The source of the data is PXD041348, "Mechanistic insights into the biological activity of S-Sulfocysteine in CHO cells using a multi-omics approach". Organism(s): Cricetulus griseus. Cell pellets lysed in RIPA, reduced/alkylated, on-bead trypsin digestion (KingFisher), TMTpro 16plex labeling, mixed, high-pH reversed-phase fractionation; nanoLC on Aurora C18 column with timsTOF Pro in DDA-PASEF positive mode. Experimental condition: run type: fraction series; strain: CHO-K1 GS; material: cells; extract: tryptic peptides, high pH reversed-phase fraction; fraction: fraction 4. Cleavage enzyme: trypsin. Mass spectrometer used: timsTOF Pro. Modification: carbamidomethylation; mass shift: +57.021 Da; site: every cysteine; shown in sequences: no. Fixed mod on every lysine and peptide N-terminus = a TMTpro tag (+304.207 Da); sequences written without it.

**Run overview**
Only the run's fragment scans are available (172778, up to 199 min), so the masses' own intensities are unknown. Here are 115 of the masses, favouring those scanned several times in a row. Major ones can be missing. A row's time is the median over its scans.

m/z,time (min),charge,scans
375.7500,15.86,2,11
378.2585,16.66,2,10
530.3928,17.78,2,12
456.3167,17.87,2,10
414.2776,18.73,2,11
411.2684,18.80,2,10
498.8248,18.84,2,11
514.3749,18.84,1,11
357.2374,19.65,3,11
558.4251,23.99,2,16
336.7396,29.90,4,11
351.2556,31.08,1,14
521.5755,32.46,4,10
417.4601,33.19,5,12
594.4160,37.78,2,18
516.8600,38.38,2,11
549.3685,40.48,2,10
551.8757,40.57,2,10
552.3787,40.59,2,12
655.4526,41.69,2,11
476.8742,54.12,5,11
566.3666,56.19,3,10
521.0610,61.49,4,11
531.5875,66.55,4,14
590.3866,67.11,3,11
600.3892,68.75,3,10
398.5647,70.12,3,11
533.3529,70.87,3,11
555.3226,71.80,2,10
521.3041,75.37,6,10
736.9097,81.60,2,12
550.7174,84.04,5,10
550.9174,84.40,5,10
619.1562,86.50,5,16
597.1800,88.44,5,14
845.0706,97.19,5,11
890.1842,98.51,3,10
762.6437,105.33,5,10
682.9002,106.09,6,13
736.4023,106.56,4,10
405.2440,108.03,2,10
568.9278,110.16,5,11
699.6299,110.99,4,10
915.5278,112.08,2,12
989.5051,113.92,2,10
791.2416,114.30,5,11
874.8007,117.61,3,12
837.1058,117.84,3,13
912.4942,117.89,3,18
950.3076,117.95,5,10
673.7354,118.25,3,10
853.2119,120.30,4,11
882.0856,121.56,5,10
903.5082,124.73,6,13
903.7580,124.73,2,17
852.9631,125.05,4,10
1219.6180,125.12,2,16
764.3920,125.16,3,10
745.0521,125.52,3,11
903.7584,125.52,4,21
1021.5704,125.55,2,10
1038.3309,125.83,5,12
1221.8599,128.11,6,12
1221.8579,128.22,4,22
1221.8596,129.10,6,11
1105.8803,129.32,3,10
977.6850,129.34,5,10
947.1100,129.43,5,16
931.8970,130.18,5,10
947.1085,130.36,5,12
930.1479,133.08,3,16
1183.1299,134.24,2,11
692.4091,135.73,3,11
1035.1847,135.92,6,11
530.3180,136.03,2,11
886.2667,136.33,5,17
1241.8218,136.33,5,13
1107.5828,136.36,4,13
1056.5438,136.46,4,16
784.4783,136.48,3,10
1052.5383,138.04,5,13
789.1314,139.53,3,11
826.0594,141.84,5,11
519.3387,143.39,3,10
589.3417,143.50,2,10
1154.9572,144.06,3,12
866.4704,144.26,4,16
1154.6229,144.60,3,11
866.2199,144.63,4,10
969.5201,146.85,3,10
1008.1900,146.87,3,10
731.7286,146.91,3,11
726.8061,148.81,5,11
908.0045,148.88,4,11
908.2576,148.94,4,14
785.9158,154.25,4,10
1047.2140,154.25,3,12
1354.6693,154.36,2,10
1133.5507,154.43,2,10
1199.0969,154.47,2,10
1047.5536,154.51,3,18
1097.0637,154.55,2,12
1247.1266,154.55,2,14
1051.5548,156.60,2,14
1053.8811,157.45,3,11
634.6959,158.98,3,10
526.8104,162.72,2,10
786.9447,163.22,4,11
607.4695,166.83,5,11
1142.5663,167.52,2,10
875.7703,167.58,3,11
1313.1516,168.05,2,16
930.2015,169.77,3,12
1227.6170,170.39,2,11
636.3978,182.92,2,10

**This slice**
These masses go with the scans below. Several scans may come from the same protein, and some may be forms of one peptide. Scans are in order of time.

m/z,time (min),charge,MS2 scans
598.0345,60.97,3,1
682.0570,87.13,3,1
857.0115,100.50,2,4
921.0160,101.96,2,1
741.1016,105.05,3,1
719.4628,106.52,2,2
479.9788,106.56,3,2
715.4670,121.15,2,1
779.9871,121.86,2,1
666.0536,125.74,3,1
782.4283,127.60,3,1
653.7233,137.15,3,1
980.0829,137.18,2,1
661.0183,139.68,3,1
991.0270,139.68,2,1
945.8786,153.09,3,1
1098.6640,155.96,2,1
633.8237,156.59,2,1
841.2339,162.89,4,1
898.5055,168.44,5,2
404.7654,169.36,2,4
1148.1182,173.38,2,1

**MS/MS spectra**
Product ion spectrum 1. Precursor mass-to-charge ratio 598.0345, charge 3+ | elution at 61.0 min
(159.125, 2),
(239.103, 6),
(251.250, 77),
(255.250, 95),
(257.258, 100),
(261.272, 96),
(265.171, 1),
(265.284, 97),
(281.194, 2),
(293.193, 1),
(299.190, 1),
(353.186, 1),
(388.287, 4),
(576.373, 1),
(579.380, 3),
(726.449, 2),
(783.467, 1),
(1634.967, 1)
Peak labels: 579.38: y2 | 726.45: y3 | 783.47: y4
Peptide candidates:
#1 KGSQGFQK (prob. 90%)

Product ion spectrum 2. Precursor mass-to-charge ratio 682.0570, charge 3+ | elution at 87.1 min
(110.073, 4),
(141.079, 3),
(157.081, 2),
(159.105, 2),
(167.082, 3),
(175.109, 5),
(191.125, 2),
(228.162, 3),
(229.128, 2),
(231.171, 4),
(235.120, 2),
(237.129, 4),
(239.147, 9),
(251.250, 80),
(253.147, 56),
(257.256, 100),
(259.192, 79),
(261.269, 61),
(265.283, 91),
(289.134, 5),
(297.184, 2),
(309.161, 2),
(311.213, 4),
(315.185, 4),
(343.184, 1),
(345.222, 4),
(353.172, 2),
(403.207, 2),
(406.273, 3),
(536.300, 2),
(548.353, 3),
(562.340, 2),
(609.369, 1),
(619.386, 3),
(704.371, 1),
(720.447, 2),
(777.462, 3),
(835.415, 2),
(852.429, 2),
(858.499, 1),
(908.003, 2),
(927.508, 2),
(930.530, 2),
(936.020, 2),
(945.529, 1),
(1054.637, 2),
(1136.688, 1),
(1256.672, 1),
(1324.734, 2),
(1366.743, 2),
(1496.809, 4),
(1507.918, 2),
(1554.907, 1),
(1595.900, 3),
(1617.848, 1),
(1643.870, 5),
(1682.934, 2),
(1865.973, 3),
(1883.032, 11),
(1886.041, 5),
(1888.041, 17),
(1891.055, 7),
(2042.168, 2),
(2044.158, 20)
Peak labels: 536.30: b3 | 548.35: y4 | 619.39: y5 | 720.45: y6 | 777.46: y7 | 835.42: b6 | 1324.73: b8 | 1496.81: b10 | 1595.90: y12 | 1643.87: b11 | 1682.93: y13 | 2044.16: prec
Peptide candidates:
#1 GSSPSDKGTAFIIR (prob. 90%)

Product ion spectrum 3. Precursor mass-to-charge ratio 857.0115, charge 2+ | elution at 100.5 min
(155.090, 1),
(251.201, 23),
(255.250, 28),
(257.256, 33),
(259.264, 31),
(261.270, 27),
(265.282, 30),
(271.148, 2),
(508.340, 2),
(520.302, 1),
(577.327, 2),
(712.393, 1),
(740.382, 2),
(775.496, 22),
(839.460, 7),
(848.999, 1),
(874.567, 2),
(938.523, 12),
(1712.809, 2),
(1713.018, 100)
Peak labels: 508.34: y2 | 520.30: b2 | 577.33: b3 | 712.39: a4 | 740.38: b4 | 775.50: y5 | 839.46: b5 | 874.57: y6 | 938.52: b6 | 1713.02: prec
Peptide candidates:
#1 SQGYVVPGIGK (prob. 99%)

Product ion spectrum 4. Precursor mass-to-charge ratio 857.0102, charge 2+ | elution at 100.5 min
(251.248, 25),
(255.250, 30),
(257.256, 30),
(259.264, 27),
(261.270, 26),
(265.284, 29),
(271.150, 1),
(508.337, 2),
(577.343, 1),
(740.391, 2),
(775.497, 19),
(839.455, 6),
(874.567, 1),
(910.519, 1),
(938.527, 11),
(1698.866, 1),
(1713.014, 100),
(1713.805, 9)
Same precursor as scan 3 and at about the same time. Recurring here: that scan's b4, b5, b6, y2, y5 and y6.
Peak labels: 508.34: y2 | 740.39: b4 | 775.50: y5 | 839.46: b5 | 874.57: y6 | 938.53: b6 | 1713.01: prec
Peptide candidates:
#1 SQGYVVPGIGK (prob. 90%)

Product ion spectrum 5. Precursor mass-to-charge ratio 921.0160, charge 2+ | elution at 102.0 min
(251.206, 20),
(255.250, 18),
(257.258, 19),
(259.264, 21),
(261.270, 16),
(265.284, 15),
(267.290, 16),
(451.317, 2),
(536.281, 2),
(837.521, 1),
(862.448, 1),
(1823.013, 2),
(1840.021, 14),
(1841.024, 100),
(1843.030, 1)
Peak labels: 451.32: y1 | 536.28: b2 | 837.52: y4 | 862.45: b6 | 1841.02: prec
Peptide candidates:
#1 ACPAGTAACLLK (prob. 90%)

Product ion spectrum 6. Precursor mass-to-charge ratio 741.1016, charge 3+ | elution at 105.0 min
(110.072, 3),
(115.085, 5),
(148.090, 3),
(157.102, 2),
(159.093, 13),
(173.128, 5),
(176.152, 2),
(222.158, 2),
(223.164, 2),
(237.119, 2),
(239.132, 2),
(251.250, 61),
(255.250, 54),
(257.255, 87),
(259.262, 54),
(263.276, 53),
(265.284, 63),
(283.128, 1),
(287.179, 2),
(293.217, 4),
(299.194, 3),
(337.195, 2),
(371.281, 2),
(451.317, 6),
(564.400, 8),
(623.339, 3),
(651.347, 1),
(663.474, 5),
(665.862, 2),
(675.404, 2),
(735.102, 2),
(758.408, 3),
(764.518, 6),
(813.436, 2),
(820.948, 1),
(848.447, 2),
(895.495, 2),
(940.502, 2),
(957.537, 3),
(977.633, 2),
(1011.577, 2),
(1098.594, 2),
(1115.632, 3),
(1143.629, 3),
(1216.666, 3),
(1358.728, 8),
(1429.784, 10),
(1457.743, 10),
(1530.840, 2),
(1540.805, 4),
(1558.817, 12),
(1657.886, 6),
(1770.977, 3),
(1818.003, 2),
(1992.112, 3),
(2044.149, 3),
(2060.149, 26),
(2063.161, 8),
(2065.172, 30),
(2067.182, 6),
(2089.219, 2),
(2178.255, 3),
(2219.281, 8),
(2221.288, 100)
Peak labels: 159.09: immonium W | 451.32: y1 | 564.40: y2 | 651.35: b9^2+ | 663.47: y3 | 675.40: b3 | 735.10: prec-18^3+ | 764.52: y4 | 820.95: b13-17^2+ | 940.50: b6-17 | 957.54: b6 | 977.63: y7 | 1143.63: b7 | 1358.73: b10 | 1540.81: b12-18 | 1558.82: b12 | 1657.89: b13 | 1770.98: b14 | 1818.00: y14 | 2221.29: prec
Peptide candidates:
#1 VRDGPQWTGGVTVLK (prob. 90%)

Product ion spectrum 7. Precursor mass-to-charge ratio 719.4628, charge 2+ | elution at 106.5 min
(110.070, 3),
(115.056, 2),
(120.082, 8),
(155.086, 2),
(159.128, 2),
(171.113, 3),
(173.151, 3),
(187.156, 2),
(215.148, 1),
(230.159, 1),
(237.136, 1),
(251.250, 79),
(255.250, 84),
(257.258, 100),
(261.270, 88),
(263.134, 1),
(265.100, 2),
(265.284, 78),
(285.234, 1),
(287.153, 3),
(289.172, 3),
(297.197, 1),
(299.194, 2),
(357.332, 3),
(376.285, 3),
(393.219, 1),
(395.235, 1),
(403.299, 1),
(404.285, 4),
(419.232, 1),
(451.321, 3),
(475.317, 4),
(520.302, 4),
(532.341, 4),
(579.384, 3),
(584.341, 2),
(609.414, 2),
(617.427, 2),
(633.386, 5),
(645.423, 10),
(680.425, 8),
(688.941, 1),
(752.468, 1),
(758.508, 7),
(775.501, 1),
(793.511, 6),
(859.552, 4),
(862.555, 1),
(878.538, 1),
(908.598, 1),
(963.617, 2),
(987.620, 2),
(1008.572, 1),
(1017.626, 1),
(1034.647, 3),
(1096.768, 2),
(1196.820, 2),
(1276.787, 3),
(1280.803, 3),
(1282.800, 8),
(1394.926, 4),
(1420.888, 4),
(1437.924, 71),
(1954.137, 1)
Peak labels: 376.29: a1 | 404.29: b1 | 451.32: y1 | 475.32: b2 | 532.34: b3 | 579.38: y2 | 617.43: a4 | 645.42: b4 | 680.43: y3 | 758.51: b5 | 775.50: y4-18 | 793.51: y4 | 859.55: b6 | 963.62: y6 | 987.62: b7 | 1017.63: y7-17 | 1034.65: y7 | 1437.92: prec
Peptide candidates:
#1 VAGLLTQK (prob. 90%)

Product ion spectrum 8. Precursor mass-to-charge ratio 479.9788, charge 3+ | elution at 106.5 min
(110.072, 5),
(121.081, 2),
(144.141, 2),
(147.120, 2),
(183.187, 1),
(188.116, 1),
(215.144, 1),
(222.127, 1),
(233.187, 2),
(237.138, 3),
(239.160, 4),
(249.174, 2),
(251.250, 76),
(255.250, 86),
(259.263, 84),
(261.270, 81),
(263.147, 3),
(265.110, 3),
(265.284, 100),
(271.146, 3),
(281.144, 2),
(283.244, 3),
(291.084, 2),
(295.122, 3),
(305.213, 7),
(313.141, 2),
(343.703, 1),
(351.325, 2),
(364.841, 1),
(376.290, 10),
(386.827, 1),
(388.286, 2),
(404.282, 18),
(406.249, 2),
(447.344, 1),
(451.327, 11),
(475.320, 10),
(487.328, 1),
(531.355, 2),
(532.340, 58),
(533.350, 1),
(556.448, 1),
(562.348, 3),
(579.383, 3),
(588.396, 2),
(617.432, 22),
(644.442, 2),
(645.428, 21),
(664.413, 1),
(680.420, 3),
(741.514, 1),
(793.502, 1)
The same neutral mass as scan 7, at another charge and at about the same time. Shared peaks include scan 7's b1, b2, b3, b4, y1, y2, y3 and y4.
Peak labels: 305.21: tag ion | 376.29: a1 | 404.28: b1 | 451.33: y1 | 475.32: b2 | 532.34: b3 | 562.35: y2-17 | 579.38: y2 | 617.43: a4 | 645.43: b4 | 680.42: y3 | 793.50: y4
Peptide candidates:
#1 VAGLLTQK (prob. 99%)

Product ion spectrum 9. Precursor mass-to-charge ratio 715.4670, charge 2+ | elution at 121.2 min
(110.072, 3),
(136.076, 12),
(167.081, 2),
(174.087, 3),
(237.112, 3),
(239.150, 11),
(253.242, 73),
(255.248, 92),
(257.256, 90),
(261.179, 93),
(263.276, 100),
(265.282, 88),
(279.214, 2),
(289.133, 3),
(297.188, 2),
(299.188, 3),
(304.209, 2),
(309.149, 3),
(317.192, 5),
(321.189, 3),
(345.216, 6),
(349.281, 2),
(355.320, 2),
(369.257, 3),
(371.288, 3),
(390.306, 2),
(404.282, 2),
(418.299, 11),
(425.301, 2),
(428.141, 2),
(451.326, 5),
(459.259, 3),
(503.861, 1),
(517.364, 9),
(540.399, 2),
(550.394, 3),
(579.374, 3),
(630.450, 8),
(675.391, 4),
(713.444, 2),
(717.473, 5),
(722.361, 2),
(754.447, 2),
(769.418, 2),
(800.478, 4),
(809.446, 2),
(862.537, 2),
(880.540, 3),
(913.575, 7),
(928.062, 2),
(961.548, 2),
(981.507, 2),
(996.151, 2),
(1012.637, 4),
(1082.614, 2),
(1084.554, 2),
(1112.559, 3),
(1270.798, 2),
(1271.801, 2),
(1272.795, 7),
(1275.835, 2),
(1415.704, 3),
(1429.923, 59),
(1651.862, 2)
Peak labels: 136.08: immonium Y | 390.31: a1 | 418.30: b1 | 451.33: y1 | 517.36: b2 | 550.39: y2 | 630.45: b3 | 713.44: y3 | 717.47: b4 | 800.48: y4 | 862.54: b5-18 | 880.54: b5 | 913.58: y5 | 1012.64: y6 | 1429.92: prec
Peptide candidates:
#1 LVLSYVK (prob. 90%)

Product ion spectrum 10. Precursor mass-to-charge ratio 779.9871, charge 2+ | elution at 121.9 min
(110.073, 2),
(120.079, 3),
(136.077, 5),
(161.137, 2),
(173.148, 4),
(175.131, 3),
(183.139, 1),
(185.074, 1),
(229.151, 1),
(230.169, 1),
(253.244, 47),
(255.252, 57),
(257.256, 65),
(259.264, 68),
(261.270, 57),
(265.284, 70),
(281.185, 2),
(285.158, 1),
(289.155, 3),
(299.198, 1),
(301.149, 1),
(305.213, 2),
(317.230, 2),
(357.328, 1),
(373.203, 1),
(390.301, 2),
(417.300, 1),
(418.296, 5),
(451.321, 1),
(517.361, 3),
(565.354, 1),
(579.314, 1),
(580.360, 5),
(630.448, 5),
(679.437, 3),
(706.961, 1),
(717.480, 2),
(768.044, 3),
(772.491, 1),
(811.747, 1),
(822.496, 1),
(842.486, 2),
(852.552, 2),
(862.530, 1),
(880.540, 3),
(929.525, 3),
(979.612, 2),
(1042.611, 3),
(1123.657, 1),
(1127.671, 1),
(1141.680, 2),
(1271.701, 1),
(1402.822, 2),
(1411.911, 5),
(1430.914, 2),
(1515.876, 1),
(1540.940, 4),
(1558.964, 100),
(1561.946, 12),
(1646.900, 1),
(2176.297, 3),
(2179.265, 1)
Against scan 9, this peptide measures about 129.04 Da heavier. Recurring here: scan 9's b1, b2, b3, b4 and b5. Moved by the same mass: that scan's y1 to 580.36 (y2 here), y2 to 679.44 (y3 here), y3 to 842.49 (y4 here), y4 to 929.53 (y5 here), y5 to 1042.61 (y6 here).
Peak labels: 136.08: immonium Y | 305.21: tag ion | 390.30: a1 | 418.30: b1 | 517.36: b2 | 580.36: y2 | 630.45: b3 | 679.44: y3 | 717.48: b4 | 842.49: y4 | 852.55: a5 | 862.53: b5-18 | 880.54: b5 | 929.53: y5 | 979.61: b6 | 1042.61: y6 | 1123.66: y7-18 | 1141.68: y7 | 1411.91: b7 | 1558.96: prec
Peptide candidates:
#1 LVLSYVKE (prob. 90%)

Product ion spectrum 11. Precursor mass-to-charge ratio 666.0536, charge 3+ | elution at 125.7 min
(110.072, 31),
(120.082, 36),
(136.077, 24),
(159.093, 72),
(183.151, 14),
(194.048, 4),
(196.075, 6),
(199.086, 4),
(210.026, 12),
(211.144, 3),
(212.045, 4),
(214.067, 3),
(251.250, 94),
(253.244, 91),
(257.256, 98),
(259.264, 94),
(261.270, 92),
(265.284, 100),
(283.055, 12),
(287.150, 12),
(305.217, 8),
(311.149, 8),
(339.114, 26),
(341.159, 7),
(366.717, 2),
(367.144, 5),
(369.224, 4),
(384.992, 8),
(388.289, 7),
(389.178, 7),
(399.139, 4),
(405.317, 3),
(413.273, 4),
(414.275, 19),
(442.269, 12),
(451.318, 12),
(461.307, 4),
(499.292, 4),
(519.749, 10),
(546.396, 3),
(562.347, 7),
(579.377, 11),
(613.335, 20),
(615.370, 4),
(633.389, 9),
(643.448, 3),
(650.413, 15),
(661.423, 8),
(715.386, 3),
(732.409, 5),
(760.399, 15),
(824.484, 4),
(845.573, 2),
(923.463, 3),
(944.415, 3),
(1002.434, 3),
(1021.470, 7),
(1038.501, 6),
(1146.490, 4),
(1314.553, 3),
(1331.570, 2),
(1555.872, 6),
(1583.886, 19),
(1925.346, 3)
Peak labels: 110.07: immonium H | 120.08: immonium F | 136.08: immonium Y | 413.27: y4 | 414.28: a1 | 442.27: b1 | 499.29: b2 | 519.75: b6^2+ | 613.34: b3 | 732.41: a4 | 760.40: b4 | 845.57: y5 | 923.46: b5 | 1021.47: b6-17 | 1555.87: a8 | 1583.89: b8
Peptide candidates:
#1 HGNFYDLKPLAL (prob. 95%)

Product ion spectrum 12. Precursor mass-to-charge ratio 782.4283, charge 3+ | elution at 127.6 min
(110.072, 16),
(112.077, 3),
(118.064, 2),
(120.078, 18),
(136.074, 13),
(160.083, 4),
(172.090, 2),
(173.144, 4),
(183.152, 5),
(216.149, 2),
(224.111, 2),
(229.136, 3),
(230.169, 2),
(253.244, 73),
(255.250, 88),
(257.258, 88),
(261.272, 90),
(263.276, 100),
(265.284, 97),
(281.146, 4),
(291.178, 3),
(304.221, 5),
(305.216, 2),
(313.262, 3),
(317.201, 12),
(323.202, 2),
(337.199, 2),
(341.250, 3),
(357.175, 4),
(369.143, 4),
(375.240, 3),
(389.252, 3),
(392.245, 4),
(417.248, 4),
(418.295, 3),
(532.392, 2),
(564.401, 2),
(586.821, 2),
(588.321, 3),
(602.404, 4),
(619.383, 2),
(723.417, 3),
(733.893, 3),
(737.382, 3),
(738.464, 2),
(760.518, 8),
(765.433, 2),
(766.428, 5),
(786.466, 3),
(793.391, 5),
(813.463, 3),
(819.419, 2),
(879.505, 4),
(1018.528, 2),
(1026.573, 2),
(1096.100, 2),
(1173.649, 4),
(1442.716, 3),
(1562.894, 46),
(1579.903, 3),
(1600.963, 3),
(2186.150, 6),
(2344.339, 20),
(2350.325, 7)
Peak labels: 110.07: immonium H | 120.08: immonium F | 305.22: tag ion | 392.25: b1 | 586.82: y7^2+ | 733.89: y9^2+ | 760.52: y4 | 766.43: b5 | 793.39: b11^2+ | 879.51: b6 | 1026.57: b7 | 1173.65: b8
Peptide candidates:
#1 SVSSTIFFHCDPLVK (prob. 90%)

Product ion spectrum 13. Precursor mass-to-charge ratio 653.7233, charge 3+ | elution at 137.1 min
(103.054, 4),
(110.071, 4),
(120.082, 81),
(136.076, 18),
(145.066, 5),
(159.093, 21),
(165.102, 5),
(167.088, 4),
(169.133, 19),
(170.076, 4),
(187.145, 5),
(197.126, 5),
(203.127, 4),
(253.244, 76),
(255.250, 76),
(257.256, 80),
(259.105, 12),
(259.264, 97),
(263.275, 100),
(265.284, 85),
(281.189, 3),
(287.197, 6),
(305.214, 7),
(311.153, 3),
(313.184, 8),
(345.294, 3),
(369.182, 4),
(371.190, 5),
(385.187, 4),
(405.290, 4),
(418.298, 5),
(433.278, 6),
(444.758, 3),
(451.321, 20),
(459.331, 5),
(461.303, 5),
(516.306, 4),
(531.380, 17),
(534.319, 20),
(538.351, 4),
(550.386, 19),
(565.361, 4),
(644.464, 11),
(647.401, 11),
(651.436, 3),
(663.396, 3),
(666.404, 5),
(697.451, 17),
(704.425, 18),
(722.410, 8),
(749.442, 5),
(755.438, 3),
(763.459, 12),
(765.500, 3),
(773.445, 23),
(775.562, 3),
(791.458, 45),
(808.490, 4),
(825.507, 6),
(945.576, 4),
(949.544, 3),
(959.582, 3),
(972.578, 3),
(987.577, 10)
Peak labels: 120.08: immonium F | 305.21: tag ion | 433.28: b1 | 451.32: y1 | 516.31: b2-18 | 534.32: b2 | 550.39: y2 | 647.40: b3 | 697.45: y3 | 704.43: b4 | 755.44: y11-17^2+ | 763.46: a5 | 773.45: b5-18 | 791.46: b5 | 808.49: y4-17 | 825.51: y4 | 959.58: a7 | 972.58: y5 | 987.58: b7
Peptide candidates:
#1 QTLGSPVFQFVK (prob. 99%)

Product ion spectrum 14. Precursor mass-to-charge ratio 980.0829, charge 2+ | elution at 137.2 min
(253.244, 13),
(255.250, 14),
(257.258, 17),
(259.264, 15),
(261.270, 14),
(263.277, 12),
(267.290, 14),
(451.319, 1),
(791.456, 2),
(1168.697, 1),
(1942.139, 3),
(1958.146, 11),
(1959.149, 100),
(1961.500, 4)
Peak labels: 451.32: y1 | 791.46: b5 | 1168.70: y7 | 1959.15: prec
Peptide candidates:
#1 QTLGSPVFQFVK (prob. 60%)

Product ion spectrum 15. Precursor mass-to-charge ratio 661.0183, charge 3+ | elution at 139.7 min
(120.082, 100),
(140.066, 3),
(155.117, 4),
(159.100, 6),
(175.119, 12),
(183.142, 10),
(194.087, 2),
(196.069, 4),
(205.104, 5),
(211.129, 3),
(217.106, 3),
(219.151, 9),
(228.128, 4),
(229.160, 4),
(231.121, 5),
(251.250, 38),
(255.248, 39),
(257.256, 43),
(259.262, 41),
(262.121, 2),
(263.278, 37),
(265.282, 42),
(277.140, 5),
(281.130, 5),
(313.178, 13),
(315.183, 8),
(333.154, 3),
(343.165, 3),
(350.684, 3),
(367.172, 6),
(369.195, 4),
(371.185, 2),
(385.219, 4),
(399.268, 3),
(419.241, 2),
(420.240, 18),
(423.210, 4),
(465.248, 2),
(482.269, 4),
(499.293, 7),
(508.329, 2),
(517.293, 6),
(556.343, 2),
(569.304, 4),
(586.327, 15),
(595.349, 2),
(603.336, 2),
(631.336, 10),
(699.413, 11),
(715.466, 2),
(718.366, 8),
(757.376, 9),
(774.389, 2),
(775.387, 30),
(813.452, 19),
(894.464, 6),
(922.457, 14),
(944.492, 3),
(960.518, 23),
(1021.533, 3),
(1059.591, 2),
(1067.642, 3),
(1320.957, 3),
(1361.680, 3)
Peak labels: 120.08: immonium F | 175.12: y1 | 385.22: y3-17 | 420.24: b1 | 482.27: y4-17 | 499.29: y4 | 517.29: b2 | 569.30: y5-17 | 586.33: y5 | 603.34: a3 | 631.34: b3 | 699.41: y6 | 718.37: b4 | 757.38: b5-18 | 775.39: b5 | 813.45: y7 | 894.46: a6 | 922.46: b6 | 960.52: y8 | 1021.53: b7 | 1059.59: y9
Peptide candidates:
#1 DPNSGFVFNLSPLNR (prob. 99%)

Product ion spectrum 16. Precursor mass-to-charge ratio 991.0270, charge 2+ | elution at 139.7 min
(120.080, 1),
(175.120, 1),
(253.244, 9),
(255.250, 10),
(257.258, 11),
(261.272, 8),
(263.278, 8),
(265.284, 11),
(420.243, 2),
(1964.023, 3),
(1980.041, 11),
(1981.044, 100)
Peak labels: 120.08: immonium F | 175.12: y1 | 420.24: b1 | 1981.04: prec
Peptide candidates:
#1 DPNSGFVFNLSPLNR (prob. 60%)

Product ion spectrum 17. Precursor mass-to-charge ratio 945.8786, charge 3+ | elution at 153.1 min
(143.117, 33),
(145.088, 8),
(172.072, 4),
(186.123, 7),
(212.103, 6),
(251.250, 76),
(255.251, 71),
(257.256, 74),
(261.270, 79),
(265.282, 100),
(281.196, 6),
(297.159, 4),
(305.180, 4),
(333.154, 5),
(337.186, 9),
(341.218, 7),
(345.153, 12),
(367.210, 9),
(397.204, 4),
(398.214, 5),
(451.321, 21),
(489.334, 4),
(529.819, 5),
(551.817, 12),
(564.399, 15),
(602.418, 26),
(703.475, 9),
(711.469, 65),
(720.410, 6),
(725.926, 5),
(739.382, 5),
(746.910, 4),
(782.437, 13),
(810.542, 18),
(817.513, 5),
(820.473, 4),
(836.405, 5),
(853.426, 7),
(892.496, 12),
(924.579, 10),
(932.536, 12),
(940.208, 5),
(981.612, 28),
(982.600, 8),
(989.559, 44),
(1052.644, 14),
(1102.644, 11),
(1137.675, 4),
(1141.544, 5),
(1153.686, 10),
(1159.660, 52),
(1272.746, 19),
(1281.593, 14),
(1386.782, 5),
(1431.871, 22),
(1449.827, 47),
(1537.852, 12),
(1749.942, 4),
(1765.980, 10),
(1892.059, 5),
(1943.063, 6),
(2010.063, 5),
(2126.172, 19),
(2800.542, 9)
Peak labels: 341.22: int GIGI | 451.32: y1 | 489.33: b2 | 564.40: y2 | 602.42: b3 | 703.48: b4 | 711.47: y3 | 782.44: y12^2+ | 810.54: y4 | 817.51: b5 | 924.58: y5 | 932.54: b6 | 940.21: prec-17^3+ | 981.61: y6 | 989.56: b7 | 1052.64: y7 | 1102.64: b8 | 1153.69: y8 | 1159.66: b9 | 1272.75: b10 | 1386.78: b11 | 1449.83: y11 | 1537.85: b13-17 | 1765.98: b15-18
Peptide candidates:
#1 AIITNDGIGINPAQTAGNVFLK (prob. 99%)

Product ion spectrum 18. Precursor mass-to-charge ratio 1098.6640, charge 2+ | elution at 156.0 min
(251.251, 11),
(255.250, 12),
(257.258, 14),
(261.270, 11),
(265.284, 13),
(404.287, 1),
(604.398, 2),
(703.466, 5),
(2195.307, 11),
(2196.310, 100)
Peak labels: 404.29: b1 | 604.40: b3 | 703.47: b4 | 2196.31: prec
Peptide candidates:
#1 VLSVPESTPFTAVLK (prob. 60%)

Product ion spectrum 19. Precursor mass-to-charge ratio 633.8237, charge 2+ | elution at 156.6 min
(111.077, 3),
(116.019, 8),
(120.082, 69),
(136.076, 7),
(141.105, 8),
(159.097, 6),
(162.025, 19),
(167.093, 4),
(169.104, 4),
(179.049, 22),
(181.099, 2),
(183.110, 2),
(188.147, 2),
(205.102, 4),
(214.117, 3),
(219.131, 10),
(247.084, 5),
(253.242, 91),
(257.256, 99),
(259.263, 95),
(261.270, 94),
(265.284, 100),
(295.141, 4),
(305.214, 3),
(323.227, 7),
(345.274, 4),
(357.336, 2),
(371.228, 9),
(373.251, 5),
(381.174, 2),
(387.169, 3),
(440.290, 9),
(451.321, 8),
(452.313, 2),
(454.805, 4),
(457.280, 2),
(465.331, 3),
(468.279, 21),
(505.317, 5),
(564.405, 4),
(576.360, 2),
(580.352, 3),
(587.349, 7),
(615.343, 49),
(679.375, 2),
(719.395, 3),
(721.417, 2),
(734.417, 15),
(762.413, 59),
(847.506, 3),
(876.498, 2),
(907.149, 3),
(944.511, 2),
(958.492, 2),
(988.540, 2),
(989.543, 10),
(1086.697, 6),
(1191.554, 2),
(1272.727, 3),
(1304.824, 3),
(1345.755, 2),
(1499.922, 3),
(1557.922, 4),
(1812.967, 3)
Peak labels: 120.08: immonium F | 136.08: immonium Y | 179.05: y1 | 305.21: tag ion | 468.28: b1 | 587.35: a2 | 615.34: b2 | 734.42: a3 | 762.41: b3 | 989.54: b5
Peptide candidates:
#1 YFFINVC (prob. 90%)

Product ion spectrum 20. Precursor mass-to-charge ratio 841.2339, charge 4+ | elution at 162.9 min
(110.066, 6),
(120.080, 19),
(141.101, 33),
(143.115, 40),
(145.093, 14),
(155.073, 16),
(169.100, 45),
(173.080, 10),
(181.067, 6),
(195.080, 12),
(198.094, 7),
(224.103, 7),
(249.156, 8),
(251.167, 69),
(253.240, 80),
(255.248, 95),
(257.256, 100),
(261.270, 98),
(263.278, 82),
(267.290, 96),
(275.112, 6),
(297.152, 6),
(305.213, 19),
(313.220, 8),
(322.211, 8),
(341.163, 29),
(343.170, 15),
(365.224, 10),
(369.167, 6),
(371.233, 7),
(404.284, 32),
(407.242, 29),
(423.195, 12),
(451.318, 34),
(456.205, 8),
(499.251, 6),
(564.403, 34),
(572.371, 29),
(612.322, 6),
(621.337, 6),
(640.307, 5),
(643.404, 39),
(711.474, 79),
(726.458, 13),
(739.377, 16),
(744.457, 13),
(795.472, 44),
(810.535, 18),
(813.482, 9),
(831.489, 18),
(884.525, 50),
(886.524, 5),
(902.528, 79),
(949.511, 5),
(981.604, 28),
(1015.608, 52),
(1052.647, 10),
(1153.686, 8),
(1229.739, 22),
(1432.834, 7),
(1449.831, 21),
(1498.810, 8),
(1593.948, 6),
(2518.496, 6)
Compared with scan 17, the neutral mass is about 526.29 Da heavier. The peaks in common include that scan's y1, y2, y3, y4, y6, y7, y8 and y11. Shifted by that mass: that scan's b2 to 1015.61 (b8 here).
Peak labels: 120.08: immonium F | 305.21: tag ion | 404.28: b1 | 451.32: y1 | 499.25: int PAATSA | 564.40: y2 | 572.37: b3 | 643.40: b4 | 711.47: y3 | 744.46: b5 | 810.54: y4 | 813.48: b6-18 | 831.49: b6 | 884.53: b7-18 | 902.53: b7 | 981.60: y6 | 1015.61: b8 | 1052.65: y7 | 1153.69: y8 | 1229.74: b10 | 1449.83: y11 | 1498.81: b13-17
Peptide candidates:
#1 VPAATSAIITNDGIGINPAQTAGNVFLK (prob. 99%)

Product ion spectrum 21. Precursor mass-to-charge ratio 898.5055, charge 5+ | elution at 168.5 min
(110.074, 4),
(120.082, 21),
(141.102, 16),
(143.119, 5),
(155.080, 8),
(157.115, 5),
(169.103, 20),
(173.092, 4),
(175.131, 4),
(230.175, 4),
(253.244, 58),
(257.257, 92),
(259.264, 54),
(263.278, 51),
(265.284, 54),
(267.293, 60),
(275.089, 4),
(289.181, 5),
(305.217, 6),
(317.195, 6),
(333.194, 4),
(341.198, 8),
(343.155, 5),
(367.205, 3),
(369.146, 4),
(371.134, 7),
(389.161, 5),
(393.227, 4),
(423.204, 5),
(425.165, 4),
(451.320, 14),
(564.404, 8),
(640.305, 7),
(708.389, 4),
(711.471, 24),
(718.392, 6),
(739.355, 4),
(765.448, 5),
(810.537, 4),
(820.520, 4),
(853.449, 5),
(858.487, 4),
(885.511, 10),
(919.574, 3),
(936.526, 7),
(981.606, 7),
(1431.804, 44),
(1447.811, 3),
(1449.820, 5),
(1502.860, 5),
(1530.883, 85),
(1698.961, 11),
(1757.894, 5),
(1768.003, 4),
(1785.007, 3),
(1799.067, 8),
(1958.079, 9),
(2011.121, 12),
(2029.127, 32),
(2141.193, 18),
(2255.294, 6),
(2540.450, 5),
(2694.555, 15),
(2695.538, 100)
Relative to scan 20, the neutral mass is about 1126.58 Da heavier. The peaks in common include that scan's y1, y2, y3, y4, y6 and y11. Moved by the same mass: that scan's b1 to 1530.88 (b8 here), b3 to 1698.96 (b10 here), b6 to 1958.08 (b13 here), b7 to 2029.13 (b14 here).
Peak labels: 120.08: immonium F | 305.22: tag ion | 451.32: y1 | 564.40: y2 | 711.47: y3 | 810.54: y4 | 858.49: y14-18^2+ | 885.51: b11^2+ | 981.61: y6 | 1431.80: b7 | 1449.82: y11 | 1530.88: b8 | 1698.96: b10 | 1958.08: b13 | 2011.12: b14-18 | 2029.13: b14 | 2255.29: b16
Peptide candidates:
#1 FAAEEFKVPAATSAIITNDGIGINPAQTAGNVFLK (prob. 90%)

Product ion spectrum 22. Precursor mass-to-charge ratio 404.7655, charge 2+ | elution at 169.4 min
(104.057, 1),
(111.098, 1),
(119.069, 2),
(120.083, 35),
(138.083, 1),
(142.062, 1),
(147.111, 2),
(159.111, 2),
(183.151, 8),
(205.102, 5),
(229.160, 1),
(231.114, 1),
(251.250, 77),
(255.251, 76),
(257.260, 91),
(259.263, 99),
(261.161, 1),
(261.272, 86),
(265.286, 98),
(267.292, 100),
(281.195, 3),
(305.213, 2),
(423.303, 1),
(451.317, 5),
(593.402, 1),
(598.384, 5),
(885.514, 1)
Peak labels: no assignments
Peptide candidates: no reliable match

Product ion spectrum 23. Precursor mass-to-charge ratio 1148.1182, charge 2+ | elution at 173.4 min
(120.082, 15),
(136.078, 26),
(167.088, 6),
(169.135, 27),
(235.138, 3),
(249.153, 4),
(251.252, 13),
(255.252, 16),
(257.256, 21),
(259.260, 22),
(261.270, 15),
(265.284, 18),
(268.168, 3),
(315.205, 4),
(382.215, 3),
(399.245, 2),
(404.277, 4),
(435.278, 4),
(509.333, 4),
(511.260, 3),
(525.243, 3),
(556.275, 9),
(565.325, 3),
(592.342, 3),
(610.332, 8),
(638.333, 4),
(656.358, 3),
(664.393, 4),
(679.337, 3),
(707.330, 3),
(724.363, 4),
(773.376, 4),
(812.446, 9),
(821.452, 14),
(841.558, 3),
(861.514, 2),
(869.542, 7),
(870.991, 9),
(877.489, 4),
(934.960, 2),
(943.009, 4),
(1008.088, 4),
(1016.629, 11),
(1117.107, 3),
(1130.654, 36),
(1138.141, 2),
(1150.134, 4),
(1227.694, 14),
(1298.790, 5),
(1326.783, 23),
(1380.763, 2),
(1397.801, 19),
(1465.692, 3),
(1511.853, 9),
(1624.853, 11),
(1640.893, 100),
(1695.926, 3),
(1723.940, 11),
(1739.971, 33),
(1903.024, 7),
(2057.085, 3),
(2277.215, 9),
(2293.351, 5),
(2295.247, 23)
Peak labels: 120.08: immonium F | 136.08: immonium Y | 404.28: b1 | 556.28: y4 | 869.54: b6 | 1016.63: b7 | 1130.65: b8 | 1227.69: b9 | 1326.78: b10 | 1380.76: b11-17 | 1397.80: b11 | 1511.85: b12 | 1640.89: b13 | 1739.97: b14 | 1903.02: b15
Peptide candidates:
#1 VTGPPIFNPVANEVYLNF (prob. 99%)

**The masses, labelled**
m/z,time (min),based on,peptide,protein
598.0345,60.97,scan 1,KGSQGFQK,Igf2r
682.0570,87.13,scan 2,GSSPSDKGTAFIIR,Igf2r
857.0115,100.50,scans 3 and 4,SQGYVVPGIGK,Igf2r
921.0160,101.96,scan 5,ACPAGTAACLLK,Igf2r
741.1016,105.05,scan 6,VRDGPQWTGGVTVLK,Igf2r
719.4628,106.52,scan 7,VAGLLTQK,Igf2r
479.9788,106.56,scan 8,VAGLLTQK,Igf2r
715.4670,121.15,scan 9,LVLSYVK,Igf2r
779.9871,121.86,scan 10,LVLSYVKE,Igf2r
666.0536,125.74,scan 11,HGNFYDLKPLAL,Igf2r
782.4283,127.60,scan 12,SVSSTIFFHCDPLVK,Igf2r
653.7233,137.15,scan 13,QTLGSPVFQFVK,Igf2r
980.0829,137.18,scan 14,QTLGSPVFQFVK (uncertain),"Igf2r, if the peptide is right"
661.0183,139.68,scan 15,DPNSGFVFNLSPLNR,Igf2r
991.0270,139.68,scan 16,DPNSGFVFNLSPLNR (uncertain),"Igf2r, if the peptide is right"
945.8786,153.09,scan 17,AIITNDGIGINPAQTAGNVFLK,Ufm1
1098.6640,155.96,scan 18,VLSVPESTPFTAVLK (uncertain),"Ufm1, if the peptide is right"
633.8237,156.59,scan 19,YFFINVC,Igf2r
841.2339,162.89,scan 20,VPAATSAIITNDGIGINPAQTAGNVFLK,Ufm1
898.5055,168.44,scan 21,FAAEEFKVPAATSAIITNDGIGINPAQTAGNVFLK,Ufm1
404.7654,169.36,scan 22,not assigned,-
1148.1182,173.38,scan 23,VTGPPIFNPVANEVYLNF,Igf2r

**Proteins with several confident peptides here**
- Scans 1, 2, 3, 4, 5, 6, 7, 8, 9, 10, 11, 12, 13, 15, 19 and 23: 14 peptides of Cation-independent mannose-6-phosphate receptor (Igf2r, A0A8C2MX50). These scans cover residues 227-238, 260-267, 513-519, 938-963, 1024-1037, 1192-1203, 1234-1245, 1286-1301, 1441-1455, 1728-1745 and 2240-2254 of its 2491 residues. Scans 14 and 16 may belong here too.
- Scans 17, 20 and 21: 3 peptides of Ubiquitin-fold modifier 1 (Ufm1, A0A8C2MV84). These scans cover residues 35-69 of its 85 residues. Scan 18 may belong here too.